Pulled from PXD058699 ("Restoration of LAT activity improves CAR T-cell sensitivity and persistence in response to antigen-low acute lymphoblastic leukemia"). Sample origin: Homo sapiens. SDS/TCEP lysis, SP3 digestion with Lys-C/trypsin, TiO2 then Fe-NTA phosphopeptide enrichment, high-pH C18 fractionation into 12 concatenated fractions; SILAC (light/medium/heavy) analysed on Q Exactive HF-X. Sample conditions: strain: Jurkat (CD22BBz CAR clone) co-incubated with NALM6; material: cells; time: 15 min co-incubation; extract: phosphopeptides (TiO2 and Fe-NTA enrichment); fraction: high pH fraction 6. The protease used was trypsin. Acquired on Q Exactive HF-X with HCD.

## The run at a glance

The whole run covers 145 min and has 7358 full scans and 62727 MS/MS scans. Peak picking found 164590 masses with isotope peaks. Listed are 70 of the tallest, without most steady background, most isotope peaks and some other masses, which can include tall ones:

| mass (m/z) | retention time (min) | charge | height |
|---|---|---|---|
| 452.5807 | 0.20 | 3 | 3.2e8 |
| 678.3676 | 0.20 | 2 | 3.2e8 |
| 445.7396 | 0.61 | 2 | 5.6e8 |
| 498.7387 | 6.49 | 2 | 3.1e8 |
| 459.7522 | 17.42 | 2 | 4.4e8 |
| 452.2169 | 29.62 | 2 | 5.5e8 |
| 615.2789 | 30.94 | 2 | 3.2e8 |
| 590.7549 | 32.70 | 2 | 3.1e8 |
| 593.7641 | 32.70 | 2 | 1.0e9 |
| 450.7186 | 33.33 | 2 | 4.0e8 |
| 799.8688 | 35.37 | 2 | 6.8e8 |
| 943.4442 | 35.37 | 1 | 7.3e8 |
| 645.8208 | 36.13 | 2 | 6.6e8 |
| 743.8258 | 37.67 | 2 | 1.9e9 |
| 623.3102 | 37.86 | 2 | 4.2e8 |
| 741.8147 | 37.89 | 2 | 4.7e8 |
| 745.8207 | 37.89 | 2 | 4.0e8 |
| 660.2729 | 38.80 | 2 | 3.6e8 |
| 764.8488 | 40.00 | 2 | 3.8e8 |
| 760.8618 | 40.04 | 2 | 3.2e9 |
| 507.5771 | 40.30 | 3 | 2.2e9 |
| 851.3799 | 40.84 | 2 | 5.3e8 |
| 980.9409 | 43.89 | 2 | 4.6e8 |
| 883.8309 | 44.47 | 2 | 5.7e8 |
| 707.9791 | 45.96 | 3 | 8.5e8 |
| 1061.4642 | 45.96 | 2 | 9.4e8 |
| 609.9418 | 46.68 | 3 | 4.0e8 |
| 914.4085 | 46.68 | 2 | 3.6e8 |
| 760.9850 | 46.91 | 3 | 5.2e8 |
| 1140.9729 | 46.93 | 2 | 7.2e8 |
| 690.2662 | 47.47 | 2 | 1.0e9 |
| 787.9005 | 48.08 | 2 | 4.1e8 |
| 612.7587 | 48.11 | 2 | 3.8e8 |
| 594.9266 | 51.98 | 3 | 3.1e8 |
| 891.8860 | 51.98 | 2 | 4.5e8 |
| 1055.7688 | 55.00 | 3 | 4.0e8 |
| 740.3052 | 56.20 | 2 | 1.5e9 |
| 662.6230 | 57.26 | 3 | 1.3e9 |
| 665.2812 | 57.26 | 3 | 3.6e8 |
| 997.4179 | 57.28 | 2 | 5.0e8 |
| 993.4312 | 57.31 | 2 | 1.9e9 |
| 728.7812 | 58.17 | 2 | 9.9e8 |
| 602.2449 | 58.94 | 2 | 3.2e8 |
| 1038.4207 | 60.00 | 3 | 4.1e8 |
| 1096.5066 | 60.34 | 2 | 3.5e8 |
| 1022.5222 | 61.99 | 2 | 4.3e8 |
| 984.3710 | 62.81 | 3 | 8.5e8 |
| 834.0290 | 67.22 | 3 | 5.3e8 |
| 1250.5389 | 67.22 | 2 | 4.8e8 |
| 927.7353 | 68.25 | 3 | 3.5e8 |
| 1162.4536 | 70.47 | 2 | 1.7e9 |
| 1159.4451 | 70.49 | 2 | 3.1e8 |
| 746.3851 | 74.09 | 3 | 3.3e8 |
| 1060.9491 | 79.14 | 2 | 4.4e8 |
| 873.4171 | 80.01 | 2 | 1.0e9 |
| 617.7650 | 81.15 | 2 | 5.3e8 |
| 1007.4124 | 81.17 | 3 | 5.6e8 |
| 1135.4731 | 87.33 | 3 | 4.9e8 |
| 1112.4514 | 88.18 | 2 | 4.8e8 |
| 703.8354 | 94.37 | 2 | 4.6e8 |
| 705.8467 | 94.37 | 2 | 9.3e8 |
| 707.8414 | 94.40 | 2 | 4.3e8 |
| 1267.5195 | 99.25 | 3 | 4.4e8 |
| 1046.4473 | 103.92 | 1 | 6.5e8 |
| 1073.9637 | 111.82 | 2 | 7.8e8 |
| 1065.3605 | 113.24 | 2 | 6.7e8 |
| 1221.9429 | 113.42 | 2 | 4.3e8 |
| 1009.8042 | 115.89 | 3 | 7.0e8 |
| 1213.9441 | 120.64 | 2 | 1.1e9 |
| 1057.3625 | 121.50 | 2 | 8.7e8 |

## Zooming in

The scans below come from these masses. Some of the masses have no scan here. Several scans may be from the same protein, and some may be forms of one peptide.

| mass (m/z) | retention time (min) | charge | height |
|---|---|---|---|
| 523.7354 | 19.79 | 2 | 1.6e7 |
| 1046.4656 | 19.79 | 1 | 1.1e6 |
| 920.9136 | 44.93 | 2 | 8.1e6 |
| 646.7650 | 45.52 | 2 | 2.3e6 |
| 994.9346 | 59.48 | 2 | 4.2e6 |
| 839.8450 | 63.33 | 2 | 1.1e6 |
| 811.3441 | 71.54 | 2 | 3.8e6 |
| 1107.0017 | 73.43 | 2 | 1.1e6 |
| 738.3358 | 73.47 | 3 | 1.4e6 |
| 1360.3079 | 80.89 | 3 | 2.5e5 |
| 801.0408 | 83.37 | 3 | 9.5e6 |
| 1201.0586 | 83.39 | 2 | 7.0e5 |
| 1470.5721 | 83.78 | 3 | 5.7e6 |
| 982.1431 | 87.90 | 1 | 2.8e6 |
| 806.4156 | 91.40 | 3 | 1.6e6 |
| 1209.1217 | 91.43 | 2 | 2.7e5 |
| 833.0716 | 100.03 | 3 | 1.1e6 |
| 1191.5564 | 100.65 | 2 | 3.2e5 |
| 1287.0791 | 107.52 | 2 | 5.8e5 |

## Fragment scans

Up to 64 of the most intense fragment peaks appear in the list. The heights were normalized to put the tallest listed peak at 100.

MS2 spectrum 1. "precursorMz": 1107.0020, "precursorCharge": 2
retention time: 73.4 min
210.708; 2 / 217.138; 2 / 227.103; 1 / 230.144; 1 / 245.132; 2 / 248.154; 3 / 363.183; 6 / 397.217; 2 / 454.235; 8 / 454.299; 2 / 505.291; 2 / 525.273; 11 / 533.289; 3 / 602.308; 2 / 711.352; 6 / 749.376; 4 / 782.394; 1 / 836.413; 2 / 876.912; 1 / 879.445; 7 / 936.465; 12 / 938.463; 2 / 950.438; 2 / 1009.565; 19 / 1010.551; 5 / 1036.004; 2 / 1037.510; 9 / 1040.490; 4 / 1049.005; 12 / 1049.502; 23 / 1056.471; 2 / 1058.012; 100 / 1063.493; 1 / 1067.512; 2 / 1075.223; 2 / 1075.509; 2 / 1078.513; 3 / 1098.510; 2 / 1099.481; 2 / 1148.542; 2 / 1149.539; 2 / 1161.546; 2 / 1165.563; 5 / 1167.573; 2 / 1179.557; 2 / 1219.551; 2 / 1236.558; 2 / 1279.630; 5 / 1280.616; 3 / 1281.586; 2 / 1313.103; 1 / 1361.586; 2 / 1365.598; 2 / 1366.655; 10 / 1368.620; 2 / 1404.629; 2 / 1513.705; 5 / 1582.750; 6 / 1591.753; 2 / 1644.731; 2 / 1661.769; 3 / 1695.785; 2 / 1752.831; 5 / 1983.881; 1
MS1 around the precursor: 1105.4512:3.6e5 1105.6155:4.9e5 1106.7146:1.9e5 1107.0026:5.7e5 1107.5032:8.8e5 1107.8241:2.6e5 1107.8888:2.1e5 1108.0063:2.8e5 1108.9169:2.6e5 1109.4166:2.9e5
Proposed sequence: K(+4)DDGIS(ph)FSNQTGPAWAGSER(+6) 0.99
From: Eukaryotic translation initiation factor 2 subunit 2 (EIF2S2, P20042)
Matched peaks:
- 1058.012: prec-H3PO4++
- 936.465: y9
- 525.273: y5
- 1366.655: y13
- 1037.510: y10
- 454.235: y4
- 879.445: y8
- 711.352: y6
- 363.183: b3
- 1582.750: y15-H3PO4
- 1513.705: y14
- 1752.831: y17-H3PO4
- 1165.563: y11
- 1279.630: y12
- 749.376: b7-H3PO4
- 533.289: b5
- 248.154: b2
- 1661.769: b16-H3PO4
- 1078.513: b10-H3PO4
- 397.217: y3
- 1179.557: b11-H3PO4
- 950.438: b9-H3PO4
- 505.291: a5
- 1149.539: y11-NH3 isotope
- 836.413: b8-H3PO4
- 602.308: b6-H3PO4
- 1148.542: y11-NH3
- 230.144: b2-H2O
- 876.912: y17-H3PO4++
- 782.394: y7

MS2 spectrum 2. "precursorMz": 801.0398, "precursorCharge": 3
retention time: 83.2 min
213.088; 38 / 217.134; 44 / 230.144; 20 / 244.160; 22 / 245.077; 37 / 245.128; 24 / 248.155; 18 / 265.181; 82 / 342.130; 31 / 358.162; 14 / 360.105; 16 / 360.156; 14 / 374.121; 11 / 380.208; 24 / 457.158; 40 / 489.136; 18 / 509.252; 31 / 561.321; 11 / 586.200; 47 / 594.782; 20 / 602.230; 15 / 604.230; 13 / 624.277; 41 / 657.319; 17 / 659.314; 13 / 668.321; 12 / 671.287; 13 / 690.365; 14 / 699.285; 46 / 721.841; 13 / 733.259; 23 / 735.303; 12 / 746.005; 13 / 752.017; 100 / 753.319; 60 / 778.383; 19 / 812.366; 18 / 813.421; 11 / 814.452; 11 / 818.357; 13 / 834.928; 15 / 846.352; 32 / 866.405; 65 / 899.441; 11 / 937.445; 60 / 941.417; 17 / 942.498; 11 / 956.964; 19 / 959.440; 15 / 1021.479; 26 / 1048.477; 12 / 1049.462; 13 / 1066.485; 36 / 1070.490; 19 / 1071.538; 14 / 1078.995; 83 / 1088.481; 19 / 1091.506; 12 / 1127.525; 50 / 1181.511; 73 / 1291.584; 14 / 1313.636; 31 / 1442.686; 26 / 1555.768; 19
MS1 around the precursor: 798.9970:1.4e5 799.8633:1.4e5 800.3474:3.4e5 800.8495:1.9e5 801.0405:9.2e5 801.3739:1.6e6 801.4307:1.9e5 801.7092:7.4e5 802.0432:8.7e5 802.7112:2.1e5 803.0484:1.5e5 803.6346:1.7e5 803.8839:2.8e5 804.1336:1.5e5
Proposed sequence: FPDEDEILEK(+4)DEALEDEDNK(+4) 0.99
From: Eukaryotic translation initiation factor 2 subunit 2 (EIF2S2, P20042)
Matched peaks:
- 752.017: y19+++
- 1078.995: y18++
- 265.181: y2
- 1181.511: y10
- 866.405: y7
- 753.319: y6
- 937.445: y8
- 1127.525: y19++
- 586.200: int(PDEDE)
- 699.285: int(PDEDEI)
- 217.134: a2
- 624.277: y5
- 457.158: int(PDED)
- 213.088: int(PD)
- 245.077: int(DE)
- 1066.485: y9
- 846.352: b7
- 342.130: int(PDE)
- 1313.636: y11
- 509.252: y4
- 1442.686: y12
- 1021.479: y17++
- 245.128: b2
- 380.208: y3
- 733.259: b6
- 1070.490: y18-NH3++
- 1088.481: b9
- 956.964: y16++
- 778.383: y13++
- 1555.768: y13
- 248.155: y2-NH3
- 657.319: y11++
- 941.417: b8-H2O
- 360.105: int(DED)
- 834.928: y14++
- 959.440: b8
- 360.156: b3
- 358.162: int(DEI)
- 659.314: b11-H2O++
- 721.841: y12++
- 818.357: a7
- 1049.462: y9-NH3
- 604.230: b5
- 735.303: y6-H2O
- 668.321: b11++
- 1048.477: y9-H2O
- 899.441: y15++
- 374.121: int(EDE)

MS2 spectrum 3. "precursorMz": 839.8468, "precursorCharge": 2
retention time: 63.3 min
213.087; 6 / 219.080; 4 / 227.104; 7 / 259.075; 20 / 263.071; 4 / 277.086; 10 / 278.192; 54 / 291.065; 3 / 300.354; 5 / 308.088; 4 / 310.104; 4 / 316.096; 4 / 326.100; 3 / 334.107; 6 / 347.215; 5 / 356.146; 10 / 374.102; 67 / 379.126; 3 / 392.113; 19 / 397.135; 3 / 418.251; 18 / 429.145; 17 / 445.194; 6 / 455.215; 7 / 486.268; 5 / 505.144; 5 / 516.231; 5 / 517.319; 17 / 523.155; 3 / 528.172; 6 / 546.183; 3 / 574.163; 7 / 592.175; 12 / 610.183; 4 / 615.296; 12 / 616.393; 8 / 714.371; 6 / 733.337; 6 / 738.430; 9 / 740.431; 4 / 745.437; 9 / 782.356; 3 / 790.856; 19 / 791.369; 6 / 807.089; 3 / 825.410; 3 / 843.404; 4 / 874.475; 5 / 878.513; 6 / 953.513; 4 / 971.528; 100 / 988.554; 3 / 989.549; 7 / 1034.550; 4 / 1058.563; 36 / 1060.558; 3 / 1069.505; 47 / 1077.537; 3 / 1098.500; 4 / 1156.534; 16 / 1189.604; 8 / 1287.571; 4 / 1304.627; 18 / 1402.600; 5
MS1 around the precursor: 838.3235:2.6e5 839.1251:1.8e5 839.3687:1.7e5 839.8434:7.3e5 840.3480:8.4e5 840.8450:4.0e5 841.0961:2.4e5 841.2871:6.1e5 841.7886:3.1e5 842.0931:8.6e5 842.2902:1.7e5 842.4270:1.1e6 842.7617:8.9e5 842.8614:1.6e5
Proposed sequence: EM(ox)DMSPEEVVAS(ph)PR(+6) 0.99
From: E3 ubiquitin-protein ligase TRIM32 (TRIM32, Q13049)
Matched peaks:
- 971.528: y9-H3PO4
- 374.102: b3-H2O
- 278.192: y2
- 1069.505: y9
- 1058.563: y10-H3PO4
- 259.075: b2-H2O
- 392.113: b3
- 790.856: prec-H3PO4++
- 418.251: y4-H3PO4
- 1304.627: y12-H3PO4
- 517.319: y5-H3PO4
- 1156.534: y10
- 592.175: b5-H2O
- 615.296: y5
- 356.146: int(PEE)
- 277.086: b2
- 745.437: y7-H3PO4
- 616.393: y6-H3PO4
- 1189.604: y11-H3PO4
- 227.104: int(PE)
- 455.215: int(PEEV)
- 714.371: y6
- 445.194: y3
- 334.107: int(DMS)
- 213.087: b2-CH4SO
- 505.144: b4-H2O
- 516.231: y4
- 874.475: y8-H3PO4
- 1402.600: y12
- 486.268: y9-H3PO4++
- 347.215: y3-H3PO4
- 1287.571: y11
- 316.096: int(DMS-H2O)
- 219.080: int(MS)
- 263.071: int(M(ox)D)
- 610.183: b5
- 843.404: y7
- 523.155: b4
- 546.183: b5-CH4SO
- 825.410: y7-H2O

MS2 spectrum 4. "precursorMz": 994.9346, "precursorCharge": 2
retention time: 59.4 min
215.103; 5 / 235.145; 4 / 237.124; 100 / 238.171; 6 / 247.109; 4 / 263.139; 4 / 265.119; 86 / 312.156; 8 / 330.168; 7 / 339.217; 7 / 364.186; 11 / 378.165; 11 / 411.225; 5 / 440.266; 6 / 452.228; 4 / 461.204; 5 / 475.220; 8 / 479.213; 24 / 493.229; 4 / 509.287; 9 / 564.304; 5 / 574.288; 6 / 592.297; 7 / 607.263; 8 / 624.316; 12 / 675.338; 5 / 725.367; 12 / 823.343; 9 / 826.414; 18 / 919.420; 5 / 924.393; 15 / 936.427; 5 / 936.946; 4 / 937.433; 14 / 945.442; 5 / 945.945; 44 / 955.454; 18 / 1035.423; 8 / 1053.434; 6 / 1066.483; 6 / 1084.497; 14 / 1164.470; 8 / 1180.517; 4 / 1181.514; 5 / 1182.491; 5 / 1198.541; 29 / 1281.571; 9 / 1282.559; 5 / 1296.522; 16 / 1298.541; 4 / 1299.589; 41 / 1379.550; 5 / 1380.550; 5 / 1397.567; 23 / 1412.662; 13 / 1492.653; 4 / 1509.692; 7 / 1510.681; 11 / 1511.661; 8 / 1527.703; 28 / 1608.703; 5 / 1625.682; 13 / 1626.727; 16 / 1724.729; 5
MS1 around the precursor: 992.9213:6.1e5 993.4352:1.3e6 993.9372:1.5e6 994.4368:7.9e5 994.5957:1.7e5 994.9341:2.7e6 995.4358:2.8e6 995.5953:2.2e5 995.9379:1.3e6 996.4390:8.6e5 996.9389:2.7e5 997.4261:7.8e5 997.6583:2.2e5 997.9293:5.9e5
Proposed sequence: TYVDLTNEETTDS(ph)TTSK(+4) 0.95
From: Tyrosyl-DNA phosphodiesterase 2 (TDP2, O95551)
Matched peaks:
- 237.124: a2
- 265.119: b2
- 945.945: prec-H3PO4++
- 1299.589: y12-H3PO4
- 1198.541: y11-H3PO4
- 1527.703: y14-H3PO4
- 479.213: b4
- 1397.567: y12
- 955.454: y9-H3PO4
- 826.414: y8-H3PO4
- 1296.522: y11
- 924.393: y8
- 1084.497: y10-H3PO4
- 1412.662: y13-H3PO4
- 1625.682: y14
- 624.316: y6-H3PO4
- 725.367: y7-H3PO4
- 378.165: int(YVD)
- 364.186: b3
- 823.343: y7
- 509.287: y5-H3PO4
- 607.263: y5
- 1164.470: y10-H2O
- 312.156: int(DLT-H2O)
- 1035.423: y9-H2O
- 330.168: int(DLT)
- 592.297: b5
- 339.217: y3
- 440.266: y4
- 1053.434: y9
- 238.171: y2
- 574.288: b5-H2O
- 564.304: a5
- 461.204: b4-H2O
- 1182.491: y10
- 919.420: b8-NH3
- 1380.550: y12-NH3
- 675.338: b6-H2O
- 1724.729: y15
- 1379.550: y12-H2O
- 936.427: b8
- 215.103: int(VD)
- 1492.653: y13-H2O
- 235.145: int(YV-CO)
- 247.109: b2-H2O
- 263.139: int(YV)

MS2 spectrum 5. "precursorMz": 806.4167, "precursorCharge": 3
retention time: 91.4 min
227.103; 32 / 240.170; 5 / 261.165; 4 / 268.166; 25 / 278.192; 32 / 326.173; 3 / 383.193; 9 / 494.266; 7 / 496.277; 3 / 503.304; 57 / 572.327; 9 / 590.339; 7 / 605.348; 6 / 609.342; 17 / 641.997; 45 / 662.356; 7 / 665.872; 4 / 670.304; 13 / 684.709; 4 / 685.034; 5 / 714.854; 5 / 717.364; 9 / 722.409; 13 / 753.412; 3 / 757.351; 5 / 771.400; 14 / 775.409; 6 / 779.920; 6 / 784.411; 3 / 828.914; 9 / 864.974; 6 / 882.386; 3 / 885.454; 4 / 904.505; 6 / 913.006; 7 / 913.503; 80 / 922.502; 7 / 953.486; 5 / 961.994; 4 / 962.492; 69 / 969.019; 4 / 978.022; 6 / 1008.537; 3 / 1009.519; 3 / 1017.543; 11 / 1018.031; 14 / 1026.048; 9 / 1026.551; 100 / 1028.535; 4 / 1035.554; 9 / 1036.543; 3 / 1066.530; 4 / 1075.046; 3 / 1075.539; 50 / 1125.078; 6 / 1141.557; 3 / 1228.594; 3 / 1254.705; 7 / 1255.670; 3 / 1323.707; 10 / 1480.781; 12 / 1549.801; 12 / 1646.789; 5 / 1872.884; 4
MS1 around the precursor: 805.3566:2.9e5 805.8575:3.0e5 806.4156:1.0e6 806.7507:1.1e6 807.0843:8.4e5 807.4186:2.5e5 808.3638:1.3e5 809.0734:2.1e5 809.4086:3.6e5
Proposed sequence: APVPEPGLDLSLSPR(+6)PDS(ph)PQPR(+6) 0.99
From: Protein phosphatase 1 regulatory subunit 35 (PPP1R35, Q8TAP8)
Matched peaks:
- 1026.551: y19-H3PO4++
- 913.503: y17-H3PO4++
- 962.492: y17++
- 503.304: y4
- 1075.539: y19++
- 278.192: y2
- 227.103: int(PE)
- 268.166: b3
- 771.400: y13++
- 722.409: y13-H3PO4++
- 670.304: y5
- 572.327: y5-H3PO4
- 383.193: int(PGLD)
- 717.364: y19+++
- 828.914: y14++
- 494.266: b5
- 978.022: y18-H3PO4++
- 779.920: y14-H3PO4++
- 864.974: y16-H3PO4++
- 1125.078: y20++
- 240.170: a3
- 953.486: y17-H2O++
- 714.854: y12++
- 261.165: y2-NH3
- 1066.530: y19-H2O++
- 665.872: y12-H3PO4++
- 885.454: y15++
- 326.173: int(VPE)
- 1141.557: y9
- 1228.594: y10
- 882.386: y7
- 784.411: y7-H3PO4
- 496.277: int(PGLDL)

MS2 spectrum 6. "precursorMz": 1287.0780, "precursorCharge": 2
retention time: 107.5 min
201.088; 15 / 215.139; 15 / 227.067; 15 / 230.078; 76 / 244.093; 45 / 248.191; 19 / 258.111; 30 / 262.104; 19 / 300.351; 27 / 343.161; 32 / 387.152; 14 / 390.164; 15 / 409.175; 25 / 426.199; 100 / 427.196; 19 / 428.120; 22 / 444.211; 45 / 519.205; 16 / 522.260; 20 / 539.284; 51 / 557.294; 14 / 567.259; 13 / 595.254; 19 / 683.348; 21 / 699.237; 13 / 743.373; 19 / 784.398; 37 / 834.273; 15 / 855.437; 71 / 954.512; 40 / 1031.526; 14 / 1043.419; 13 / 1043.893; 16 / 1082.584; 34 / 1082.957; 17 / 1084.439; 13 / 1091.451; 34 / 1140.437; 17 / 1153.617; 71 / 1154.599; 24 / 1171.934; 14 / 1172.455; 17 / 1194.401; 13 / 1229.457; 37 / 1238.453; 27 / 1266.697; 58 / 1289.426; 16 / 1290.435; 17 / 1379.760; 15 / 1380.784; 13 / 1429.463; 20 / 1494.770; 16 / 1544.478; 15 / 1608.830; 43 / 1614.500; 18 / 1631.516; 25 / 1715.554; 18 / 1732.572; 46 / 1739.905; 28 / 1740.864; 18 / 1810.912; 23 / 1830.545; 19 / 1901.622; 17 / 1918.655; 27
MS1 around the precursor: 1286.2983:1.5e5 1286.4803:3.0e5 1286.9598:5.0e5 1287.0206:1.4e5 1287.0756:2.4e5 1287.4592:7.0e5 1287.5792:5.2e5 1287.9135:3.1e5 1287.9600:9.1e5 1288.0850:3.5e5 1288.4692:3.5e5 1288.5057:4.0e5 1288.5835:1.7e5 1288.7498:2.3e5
Proposed sequence: NDDDSSEAMNDILAQVATNTETSK(+4) 0.99
From: AP-1 complex subunit gamma-1 (AP1G1, O43747)
Matched peaks:
- 230.078: b2
- 1153.617: y11
- 855.437: y8
- 1266.697: y12
- 1608.830: y15
- 954.512: y9
- 784.398: y7
- 1082.584: y10
- 343.161: int(NDI)
- 1739.905: y16
- 1810.912: y17
- 683.348: y6
- 1290.435: b12-NH3
- 1494.770: y14
- 1379.760: y13
- 834.273: b8
- 1194.401: b11

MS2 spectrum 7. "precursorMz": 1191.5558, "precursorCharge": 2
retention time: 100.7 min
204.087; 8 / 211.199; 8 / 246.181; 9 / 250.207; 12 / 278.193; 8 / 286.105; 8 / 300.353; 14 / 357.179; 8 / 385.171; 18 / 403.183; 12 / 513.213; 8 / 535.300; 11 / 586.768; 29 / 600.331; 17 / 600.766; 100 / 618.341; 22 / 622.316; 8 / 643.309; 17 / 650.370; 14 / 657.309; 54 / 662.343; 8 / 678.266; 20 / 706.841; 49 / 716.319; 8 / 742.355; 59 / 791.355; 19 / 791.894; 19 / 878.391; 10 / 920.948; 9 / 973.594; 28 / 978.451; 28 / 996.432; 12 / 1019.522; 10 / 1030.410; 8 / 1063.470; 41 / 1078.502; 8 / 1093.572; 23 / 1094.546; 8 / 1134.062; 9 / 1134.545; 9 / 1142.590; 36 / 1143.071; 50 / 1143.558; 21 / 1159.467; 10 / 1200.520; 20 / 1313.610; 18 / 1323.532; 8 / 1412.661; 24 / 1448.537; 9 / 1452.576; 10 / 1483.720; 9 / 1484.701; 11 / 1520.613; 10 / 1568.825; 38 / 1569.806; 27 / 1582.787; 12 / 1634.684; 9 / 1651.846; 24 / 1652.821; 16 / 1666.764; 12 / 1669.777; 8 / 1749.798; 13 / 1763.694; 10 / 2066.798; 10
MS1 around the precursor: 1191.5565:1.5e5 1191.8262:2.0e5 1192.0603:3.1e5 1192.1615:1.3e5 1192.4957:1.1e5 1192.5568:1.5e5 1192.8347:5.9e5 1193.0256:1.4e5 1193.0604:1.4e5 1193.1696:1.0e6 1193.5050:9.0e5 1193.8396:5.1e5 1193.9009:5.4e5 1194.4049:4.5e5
Proposed sequence: TDSVK(+4)T(ph)PES(ph)EGNPLLEQLEK(+4) 0.75
From: Jun dimerization protein 2 (JDP2, Q8WYK2), if the peptide is right
Matched peaks:
- 1568.825: y14-H3PO4
- 973.594: y8
- 618.341: b6-H3PO4
- 385.171: b4-H2O
- 650.370: y5
- 1749.798: y15-H3PO4
- 1666.764: y14
- 403.183: b4
- 535.300: b5
- 716.319: b6
- 286.105: b3-H2O

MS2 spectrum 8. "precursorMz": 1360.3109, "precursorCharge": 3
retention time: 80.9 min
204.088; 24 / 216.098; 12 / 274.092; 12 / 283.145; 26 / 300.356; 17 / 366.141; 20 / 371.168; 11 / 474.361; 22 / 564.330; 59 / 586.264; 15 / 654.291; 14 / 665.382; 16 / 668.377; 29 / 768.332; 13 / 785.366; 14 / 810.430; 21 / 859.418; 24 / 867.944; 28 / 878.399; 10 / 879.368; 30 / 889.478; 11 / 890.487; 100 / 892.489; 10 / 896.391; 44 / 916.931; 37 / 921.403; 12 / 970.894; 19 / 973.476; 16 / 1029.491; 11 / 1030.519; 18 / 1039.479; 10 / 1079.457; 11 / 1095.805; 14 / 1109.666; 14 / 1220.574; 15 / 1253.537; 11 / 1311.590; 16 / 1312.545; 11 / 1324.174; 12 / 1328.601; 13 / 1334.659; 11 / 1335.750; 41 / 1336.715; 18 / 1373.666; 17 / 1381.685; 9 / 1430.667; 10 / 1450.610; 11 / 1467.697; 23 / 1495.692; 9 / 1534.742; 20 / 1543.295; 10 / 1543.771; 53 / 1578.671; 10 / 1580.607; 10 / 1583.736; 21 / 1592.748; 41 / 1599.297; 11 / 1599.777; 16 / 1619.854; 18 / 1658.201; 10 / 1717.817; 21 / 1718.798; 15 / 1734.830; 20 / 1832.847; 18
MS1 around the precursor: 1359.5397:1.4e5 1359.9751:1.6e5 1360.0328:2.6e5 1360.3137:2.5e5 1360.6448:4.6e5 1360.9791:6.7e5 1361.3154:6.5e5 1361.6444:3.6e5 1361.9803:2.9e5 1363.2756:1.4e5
Proposed sequence: FYSQQNQPNLDTQSGPESLLNSQS(ph)PESK(+4)PQTPSQTK(+4) 0.65; alternatively FYSQQNQPNLDTQSGPESLLNS(ph)QSPESK(+4)PQTPSQTK(+4) 0.20
From: Zinc finger MYM-type protein 3 (ZMYM3, Q14202)
Matched peaks, taking the likeliest candidate:
- 890.487: y8
- 564.330: y5
- 1543.771: y28++
- 896.391: b7
- 1335.750: y12
- 879.368: b7-NH3
- 668.377: y12++
- 283.145: a2
- 859.418: y15++
- 1717.817: y15
- 1583.736: y29-NH3++
- 810.430: y15-H3PO4++
- 1534.742: y28-H2O++
- 1832.847: y33-NH3++
- 1619.854: y15-H3PO4
- 665.382: y6
- 1220.574: b10
- 654.291: b5
- 768.332: b6
- 216.098: int(SQ)
- 371.168: int(QQN)
- 1543.295: y29-H3PO4++

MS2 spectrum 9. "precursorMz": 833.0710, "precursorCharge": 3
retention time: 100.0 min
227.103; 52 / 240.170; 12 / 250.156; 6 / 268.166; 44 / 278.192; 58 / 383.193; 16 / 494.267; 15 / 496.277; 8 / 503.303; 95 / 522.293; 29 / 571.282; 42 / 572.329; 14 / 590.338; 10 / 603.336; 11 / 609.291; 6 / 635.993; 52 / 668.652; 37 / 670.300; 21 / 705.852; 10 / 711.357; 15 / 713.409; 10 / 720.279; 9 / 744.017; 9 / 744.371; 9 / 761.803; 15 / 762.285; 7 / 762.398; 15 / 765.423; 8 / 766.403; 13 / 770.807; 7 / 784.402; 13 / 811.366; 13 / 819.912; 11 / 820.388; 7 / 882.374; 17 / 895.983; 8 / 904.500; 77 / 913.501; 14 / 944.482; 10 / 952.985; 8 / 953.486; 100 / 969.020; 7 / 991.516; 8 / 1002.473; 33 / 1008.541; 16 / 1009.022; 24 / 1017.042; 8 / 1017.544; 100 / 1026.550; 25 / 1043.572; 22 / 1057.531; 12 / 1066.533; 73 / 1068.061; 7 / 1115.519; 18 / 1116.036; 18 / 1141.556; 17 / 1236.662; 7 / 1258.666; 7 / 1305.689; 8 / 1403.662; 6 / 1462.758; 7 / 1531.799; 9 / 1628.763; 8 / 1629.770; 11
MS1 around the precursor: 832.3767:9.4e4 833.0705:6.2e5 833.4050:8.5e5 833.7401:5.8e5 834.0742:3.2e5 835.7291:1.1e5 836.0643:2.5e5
Against scan 5, the neutral mass is about 79.96 Da heavier. Recurring here: scan 5's b3, y2, y4, y5, y7 and y9. Shifted by that mass, divided by the ion's charge: scan 5's y17++ to 1002.473, y19++ to 1115.519, y19+++ to 744.017.
Proposed sequence: APVPEPGLDLSLS(ph)PR(+6)PDS(ph)PQPR(+6) 0.85
From: Protein phosphatase 1 regulatory subunit 35 (PPP1R35, Q8TAP8)
Matched peaks:
- 953.486: y17-H3PO4++
- 503.303: y4
- 1066.533: y19-H3PO4++
- 278.192: y2
- 227.103: int(PE)
- 268.166: b3
- 571.282: y9++
- 1002.473: y17++
- 522.293: y9-H3PO4++
- 1043.572: y9-H3PO4
- 670.300: y5
- 1115.519: y19++
- 882.374: y7
- 1141.556: y9
- 383.193: int(PGLD)
- 762.398: y13-H3PO4++
- 572.329: y5-H3PO4
- 784.402: y7-H3PO4
- 240.170: a3
- 819.912: y14-H3PO4++
- 705.852: y12-H3PO4++
- 744.017: y19+++
- 496.277: int(PGLDL)
- 1258.666: b13-H3PO4
- 609.291: int(PEPGLD)
- 250.156: b3-H2O

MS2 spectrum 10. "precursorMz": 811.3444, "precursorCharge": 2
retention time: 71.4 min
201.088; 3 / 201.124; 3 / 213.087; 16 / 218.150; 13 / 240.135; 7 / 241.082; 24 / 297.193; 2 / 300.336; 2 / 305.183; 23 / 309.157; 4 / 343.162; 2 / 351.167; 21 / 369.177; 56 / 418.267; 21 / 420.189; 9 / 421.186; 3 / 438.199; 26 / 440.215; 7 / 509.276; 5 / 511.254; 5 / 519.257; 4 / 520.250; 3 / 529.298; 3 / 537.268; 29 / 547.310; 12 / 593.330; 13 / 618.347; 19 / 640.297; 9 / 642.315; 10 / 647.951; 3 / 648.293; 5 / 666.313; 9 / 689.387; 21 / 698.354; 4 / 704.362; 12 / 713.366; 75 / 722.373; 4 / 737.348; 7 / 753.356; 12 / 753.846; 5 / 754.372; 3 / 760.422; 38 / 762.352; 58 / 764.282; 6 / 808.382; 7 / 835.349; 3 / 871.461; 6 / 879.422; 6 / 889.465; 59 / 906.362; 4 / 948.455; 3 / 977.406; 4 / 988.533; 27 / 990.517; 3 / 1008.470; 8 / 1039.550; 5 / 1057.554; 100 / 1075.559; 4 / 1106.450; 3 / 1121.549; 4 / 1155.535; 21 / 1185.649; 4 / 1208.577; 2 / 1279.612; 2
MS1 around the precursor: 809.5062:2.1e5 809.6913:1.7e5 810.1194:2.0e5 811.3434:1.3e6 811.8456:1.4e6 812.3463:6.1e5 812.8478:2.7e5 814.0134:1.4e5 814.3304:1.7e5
Proposed sequence: (ac)-S(ph)EKS(ph)VEAAAELSAK 0.99
From: Parathymosin (PTMS, P20962)
Matched peaks:
- 1057.554: y11-H3PO4
- 889.465: y9
- 762.352: prec-H3PO4++
- 369.177: b3-H3PO4
- 760.422: y8
- 988.533: y10
- 241.082: b2-H3PO4
- 305.183: y3
- 689.387: y7
- 1155.535: y11
- 418.267: y4
- 618.347: y6
- 593.330: y12-H3PO4++
- 218.150: y2
- 547.310: y5
- 642.315: y12++
- 871.461: y9-H2O
- 764.282: b6-H3PO4
- 906.362: b8-H3PO4
- 1185.649: y12-H3PO4
- 977.406: b9-H3PO4
- 1106.450: b10-H3PO4
- 201.088: int(EA)
- 201.124: y2-NH3
- 529.298: y5-H2O
- 343.162: int(EAAA)

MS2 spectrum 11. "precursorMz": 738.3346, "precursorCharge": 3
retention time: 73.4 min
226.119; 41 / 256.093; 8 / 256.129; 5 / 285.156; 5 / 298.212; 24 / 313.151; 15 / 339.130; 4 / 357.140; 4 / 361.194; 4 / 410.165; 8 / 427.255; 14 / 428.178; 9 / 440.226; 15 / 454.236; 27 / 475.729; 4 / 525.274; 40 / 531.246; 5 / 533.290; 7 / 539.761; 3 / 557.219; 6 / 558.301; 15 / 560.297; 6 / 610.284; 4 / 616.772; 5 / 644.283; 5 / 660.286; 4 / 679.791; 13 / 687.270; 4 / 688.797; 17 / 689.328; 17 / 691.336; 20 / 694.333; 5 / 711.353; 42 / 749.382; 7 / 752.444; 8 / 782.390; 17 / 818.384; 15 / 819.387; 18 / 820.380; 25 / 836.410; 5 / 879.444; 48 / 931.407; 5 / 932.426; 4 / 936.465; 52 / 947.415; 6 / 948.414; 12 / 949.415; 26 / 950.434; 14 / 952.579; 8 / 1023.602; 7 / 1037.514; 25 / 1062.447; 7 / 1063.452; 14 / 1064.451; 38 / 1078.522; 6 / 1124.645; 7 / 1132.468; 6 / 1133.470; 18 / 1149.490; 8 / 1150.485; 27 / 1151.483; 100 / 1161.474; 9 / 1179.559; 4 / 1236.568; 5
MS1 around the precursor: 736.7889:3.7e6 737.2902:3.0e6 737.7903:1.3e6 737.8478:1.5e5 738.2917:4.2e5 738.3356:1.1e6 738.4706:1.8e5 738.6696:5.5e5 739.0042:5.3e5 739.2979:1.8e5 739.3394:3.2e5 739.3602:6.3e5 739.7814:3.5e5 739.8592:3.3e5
The same neutral mass as scan 1, in a different charge state and at about the same time. Recurring here: scan 1's b5, y4, y5, y6, y7, y8, y9 and y10.
Proposed sequence: K(+4)DDGIS(ph)FSNQTGPAWAGSER(+6) 0.55; alternatively K(+4)DDGISFS(ph)NQTGPAWAGSER(+6) 0.45
From: Eukaryotic translation initiation factor 2 subunit 2 (EIF2S2, P20042)
Matched peaks, taking the likeliest candidate:
- 936.465: y9
- 879.444: y8
- 711.353: y6
- 226.119: int(GPA)
- 525.274: y5
- 454.236: y4
- 1037.514: y10
- 782.390: y7
- 440.226: y8++
- 533.290: b5
- 749.382: b7-H3PO4
- 1078.522: b10-H3PO4
- 836.410: b8-H3PO4
- 694.333: y6-NH3
- 256.129: int(TGP)
- 475.729: b9-H3PO4++
- 1179.559: b11-H3PO4
- 539.761: b10-H3PO4++

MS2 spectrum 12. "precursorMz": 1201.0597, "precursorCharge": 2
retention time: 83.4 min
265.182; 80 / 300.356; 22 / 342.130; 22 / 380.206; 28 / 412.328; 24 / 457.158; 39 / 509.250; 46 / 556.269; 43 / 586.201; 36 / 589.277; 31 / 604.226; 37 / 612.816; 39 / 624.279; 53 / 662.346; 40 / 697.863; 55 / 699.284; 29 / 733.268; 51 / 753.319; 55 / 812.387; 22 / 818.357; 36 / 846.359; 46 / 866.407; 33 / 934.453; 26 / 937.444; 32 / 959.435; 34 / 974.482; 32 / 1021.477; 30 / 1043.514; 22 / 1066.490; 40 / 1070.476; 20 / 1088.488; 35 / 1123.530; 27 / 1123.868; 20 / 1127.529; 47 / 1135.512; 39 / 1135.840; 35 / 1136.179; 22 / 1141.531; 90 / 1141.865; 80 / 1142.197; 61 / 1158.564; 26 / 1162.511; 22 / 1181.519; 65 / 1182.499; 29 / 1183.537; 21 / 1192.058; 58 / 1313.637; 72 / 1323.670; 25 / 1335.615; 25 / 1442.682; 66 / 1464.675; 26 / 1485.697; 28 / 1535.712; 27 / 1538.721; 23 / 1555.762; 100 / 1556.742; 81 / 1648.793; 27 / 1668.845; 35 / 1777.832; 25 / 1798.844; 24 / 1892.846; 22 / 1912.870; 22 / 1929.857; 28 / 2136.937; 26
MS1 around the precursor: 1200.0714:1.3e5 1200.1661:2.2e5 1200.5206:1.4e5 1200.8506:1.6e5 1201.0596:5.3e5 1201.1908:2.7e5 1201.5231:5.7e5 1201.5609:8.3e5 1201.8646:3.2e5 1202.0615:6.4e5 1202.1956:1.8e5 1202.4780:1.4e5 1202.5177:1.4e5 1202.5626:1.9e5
Same neutral mass as scan 2, in a different charge state and at about the same time. The peaks in common include scan 2's y8, y9, y10, y11, y12, y13, y17++ and y19++.
Proposed sequence: FPDEDEILEK(+4)DEALEDEDNK(+4) 0.99
From: Eukaryotic translation initiation factor 2 subunit 2 (EIF2S2, P20042)
Matched peaks:
- 1555.762: y13
- 265.182: y2
- 1313.637: y11
- 1442.682: y12
- 1181.519: y10
- 1192.058: prec-H2O++
- 753.319: y6
- 624.279: y5
- 733.268: b6
- 1127.529: y19++
- 509.250: y4
- 846.359: b7
- 1066.490: y9
- 457.158: int(PDED)
- 604.226: b5
- 818.357: a7
- 586.201: int(PDEDE)
- 1088.488: b9
- 1668.845: y14
- 959.435: b8
- 866.407: y7
- 937.444: y8
- 1021.477: y17++
- 699.284: int(PDEDEI)
- 380.206: y3
- 1535.712: b13
- 1648.793: b14
- 1464.675: b12
- 2136.937: b18
- 1777.832: b15
- 1335.615: b11
- 1538.721: y13-NH3
- 342.130: int(PDE)
- 1892.846: b16
- 1070.476: b9-H2O

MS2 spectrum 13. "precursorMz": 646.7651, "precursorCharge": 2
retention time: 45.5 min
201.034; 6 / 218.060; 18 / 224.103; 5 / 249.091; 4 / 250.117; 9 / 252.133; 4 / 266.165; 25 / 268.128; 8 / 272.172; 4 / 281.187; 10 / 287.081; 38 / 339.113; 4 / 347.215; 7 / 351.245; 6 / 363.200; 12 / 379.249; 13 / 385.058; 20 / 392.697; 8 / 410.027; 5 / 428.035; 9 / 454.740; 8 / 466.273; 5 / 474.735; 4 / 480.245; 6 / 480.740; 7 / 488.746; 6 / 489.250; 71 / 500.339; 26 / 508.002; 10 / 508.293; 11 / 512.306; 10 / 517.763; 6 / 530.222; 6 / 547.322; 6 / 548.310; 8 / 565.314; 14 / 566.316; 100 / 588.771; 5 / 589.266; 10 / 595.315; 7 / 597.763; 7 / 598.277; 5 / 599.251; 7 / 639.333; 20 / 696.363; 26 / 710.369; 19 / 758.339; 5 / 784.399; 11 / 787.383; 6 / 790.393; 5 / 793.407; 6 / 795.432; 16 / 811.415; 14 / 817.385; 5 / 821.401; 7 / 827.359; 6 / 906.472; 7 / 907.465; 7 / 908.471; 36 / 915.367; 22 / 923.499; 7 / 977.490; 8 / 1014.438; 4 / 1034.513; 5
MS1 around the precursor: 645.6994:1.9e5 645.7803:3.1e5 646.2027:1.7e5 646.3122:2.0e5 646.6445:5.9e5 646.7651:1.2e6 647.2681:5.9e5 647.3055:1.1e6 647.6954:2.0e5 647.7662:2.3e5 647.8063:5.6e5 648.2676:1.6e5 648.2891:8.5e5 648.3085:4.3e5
Proposed sequence: C(cam)GS(ph)PTAMEIDK(+4) 0.99
From: Inositol-trisphosphate 3-kinase B (ITPKB, P27987)
Matched peaks:
- 489.250: y9-H3PO4++
- 287.081: b3-H3PO4
- 908.471: y8
- 266.165: y2
- 385.058: b3
- 639.333: y5
- 710.369: y6
- 218.060: b2
- 811.415: y7
- 379.249: y3
- 508.293: y4
- 977.490: y9-H3PO4
- 454.740: y8++
- 517.763: y10-H3PO4++
- 793.407: y7-H2O
- 1034.513: y10-H3PO4

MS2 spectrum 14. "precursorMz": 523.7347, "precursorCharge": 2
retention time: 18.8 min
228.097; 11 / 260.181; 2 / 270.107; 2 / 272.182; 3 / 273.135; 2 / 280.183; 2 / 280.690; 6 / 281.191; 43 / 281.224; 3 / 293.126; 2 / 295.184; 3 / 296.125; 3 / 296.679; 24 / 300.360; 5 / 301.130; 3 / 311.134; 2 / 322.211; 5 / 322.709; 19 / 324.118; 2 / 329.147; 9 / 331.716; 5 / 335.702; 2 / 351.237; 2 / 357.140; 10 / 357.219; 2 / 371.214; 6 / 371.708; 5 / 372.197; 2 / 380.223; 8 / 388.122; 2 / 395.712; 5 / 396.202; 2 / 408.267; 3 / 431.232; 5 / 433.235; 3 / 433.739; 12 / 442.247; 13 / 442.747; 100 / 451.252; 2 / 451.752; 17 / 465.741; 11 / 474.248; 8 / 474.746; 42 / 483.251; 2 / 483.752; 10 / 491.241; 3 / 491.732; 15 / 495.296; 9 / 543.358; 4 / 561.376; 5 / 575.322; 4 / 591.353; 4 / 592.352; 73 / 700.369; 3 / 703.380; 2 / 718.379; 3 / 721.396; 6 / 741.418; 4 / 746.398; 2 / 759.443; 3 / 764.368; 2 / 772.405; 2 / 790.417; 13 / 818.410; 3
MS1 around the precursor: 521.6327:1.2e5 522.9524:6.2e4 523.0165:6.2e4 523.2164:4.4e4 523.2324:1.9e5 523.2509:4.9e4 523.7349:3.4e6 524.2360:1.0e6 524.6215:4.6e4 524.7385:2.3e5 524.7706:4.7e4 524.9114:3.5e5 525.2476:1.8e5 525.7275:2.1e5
Proposed sequence: SAS(ph)EPSLNR(+6) 0.98
From: Serine/threonine-protein kinase B-raf (BRAF, P15056)
Matched peaks:
- 592.352: y5
- 474.746: prec-H3PO4++
- 296.679: y5++
- 790.417: y7-H3PO4
- 228.097: b3-H3PO4
- 357.140: b4-H3PO4
- 495.296: y4
- 721.396: y6
- 395.712: y7-H3PO4++
- 431.232: y8-H3PO4++
- 575.322: y5-NH3
- 295.184: y2
- 408.267: y3
- 703.380: y6-H2O

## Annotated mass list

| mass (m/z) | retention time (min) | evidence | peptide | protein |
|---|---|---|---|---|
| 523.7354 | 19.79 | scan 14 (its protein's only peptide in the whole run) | SAS(ph)EPSLNR(+6) | BRAF (rests on one peptide) |
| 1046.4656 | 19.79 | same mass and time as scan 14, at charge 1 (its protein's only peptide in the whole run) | SAS(ph)EPSLNR(+6) | BRAF (rests on one peptide) |
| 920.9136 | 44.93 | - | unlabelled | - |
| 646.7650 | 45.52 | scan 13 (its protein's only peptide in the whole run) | C(cam)GS(ph)PTAMEIDK(+4) | ITPKB (rests on one peptide) |
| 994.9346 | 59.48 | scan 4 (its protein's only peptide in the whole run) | TYVDLTNEETTDS(ph)TTSK(+4) | TDP2 (rests on one peptide) |
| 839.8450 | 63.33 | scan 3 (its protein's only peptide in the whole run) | EM(ox)DMSPEEVVAS(ph)PR(+6) | TRIM32 (rests on one peptide) |
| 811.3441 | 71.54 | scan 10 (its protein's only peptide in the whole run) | (ac)-S(ph)EKS(ph)VEAAAELSAK | PTMS (rests on one peptide) |
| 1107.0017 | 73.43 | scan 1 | K(+4)DDGIS(ph)FSNQTGPAWAGSER(+6) | EIF2S2 |
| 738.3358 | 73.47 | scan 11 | K(+4)DDGIS(ph)FSNQTGPAWAGSER(+6) (site uncertain) | EIF2S2 |
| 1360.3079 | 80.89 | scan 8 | FYSQQNQPNLDTQSGPESLLNSQS(ph)PESK(+4)PQTPSQTK(+4) (site uncertain) | ZMYM3 |
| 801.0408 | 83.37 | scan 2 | FPDEDEILEK(+4)DEALEDEDNK(+4) | EIF2S2 |
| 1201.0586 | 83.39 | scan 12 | FPDEDEILEK(+4)DEALEDEDNK(+4) | EIF2S2 |
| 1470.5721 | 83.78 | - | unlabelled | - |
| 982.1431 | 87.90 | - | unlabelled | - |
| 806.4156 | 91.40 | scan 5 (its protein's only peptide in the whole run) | APVPEPGLDLSLSPR(+6)PDS(ph)PQPR(+6) | PPP1R35 (rests on one peptide) |
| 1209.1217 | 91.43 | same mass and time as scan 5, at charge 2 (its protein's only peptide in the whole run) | APVPEPGLDLSLSPR(+6)PDS(ph)PQPR(+6) | PPP1R35 (rests on one peptide) |
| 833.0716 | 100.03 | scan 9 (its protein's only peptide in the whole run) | APVPEPGLDLSLS(ph)PR(+6)PDS(ph)PQPR(+6) | PPP1R35 (rests on one peptide) |
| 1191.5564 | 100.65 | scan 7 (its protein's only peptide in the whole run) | TDSVK(+4)T(ph)PES(ph)EGNPLLEQLEK(+4) (uncertain) | JDP2, if the peptide is right (rests on one peptide) |
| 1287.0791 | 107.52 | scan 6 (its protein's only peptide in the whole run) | NDDDSSEAMNDILAQVATNTETSK(+4) | AP1G1 (rests on one peptide) |

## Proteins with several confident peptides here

- Scans 1, 2, 11 and 12: 2 peptides of Eukaryotic translation initiation factor 2 subunit 2 (EIF2S2, P20042). These scans cover residues 133-172 of its 333 residues.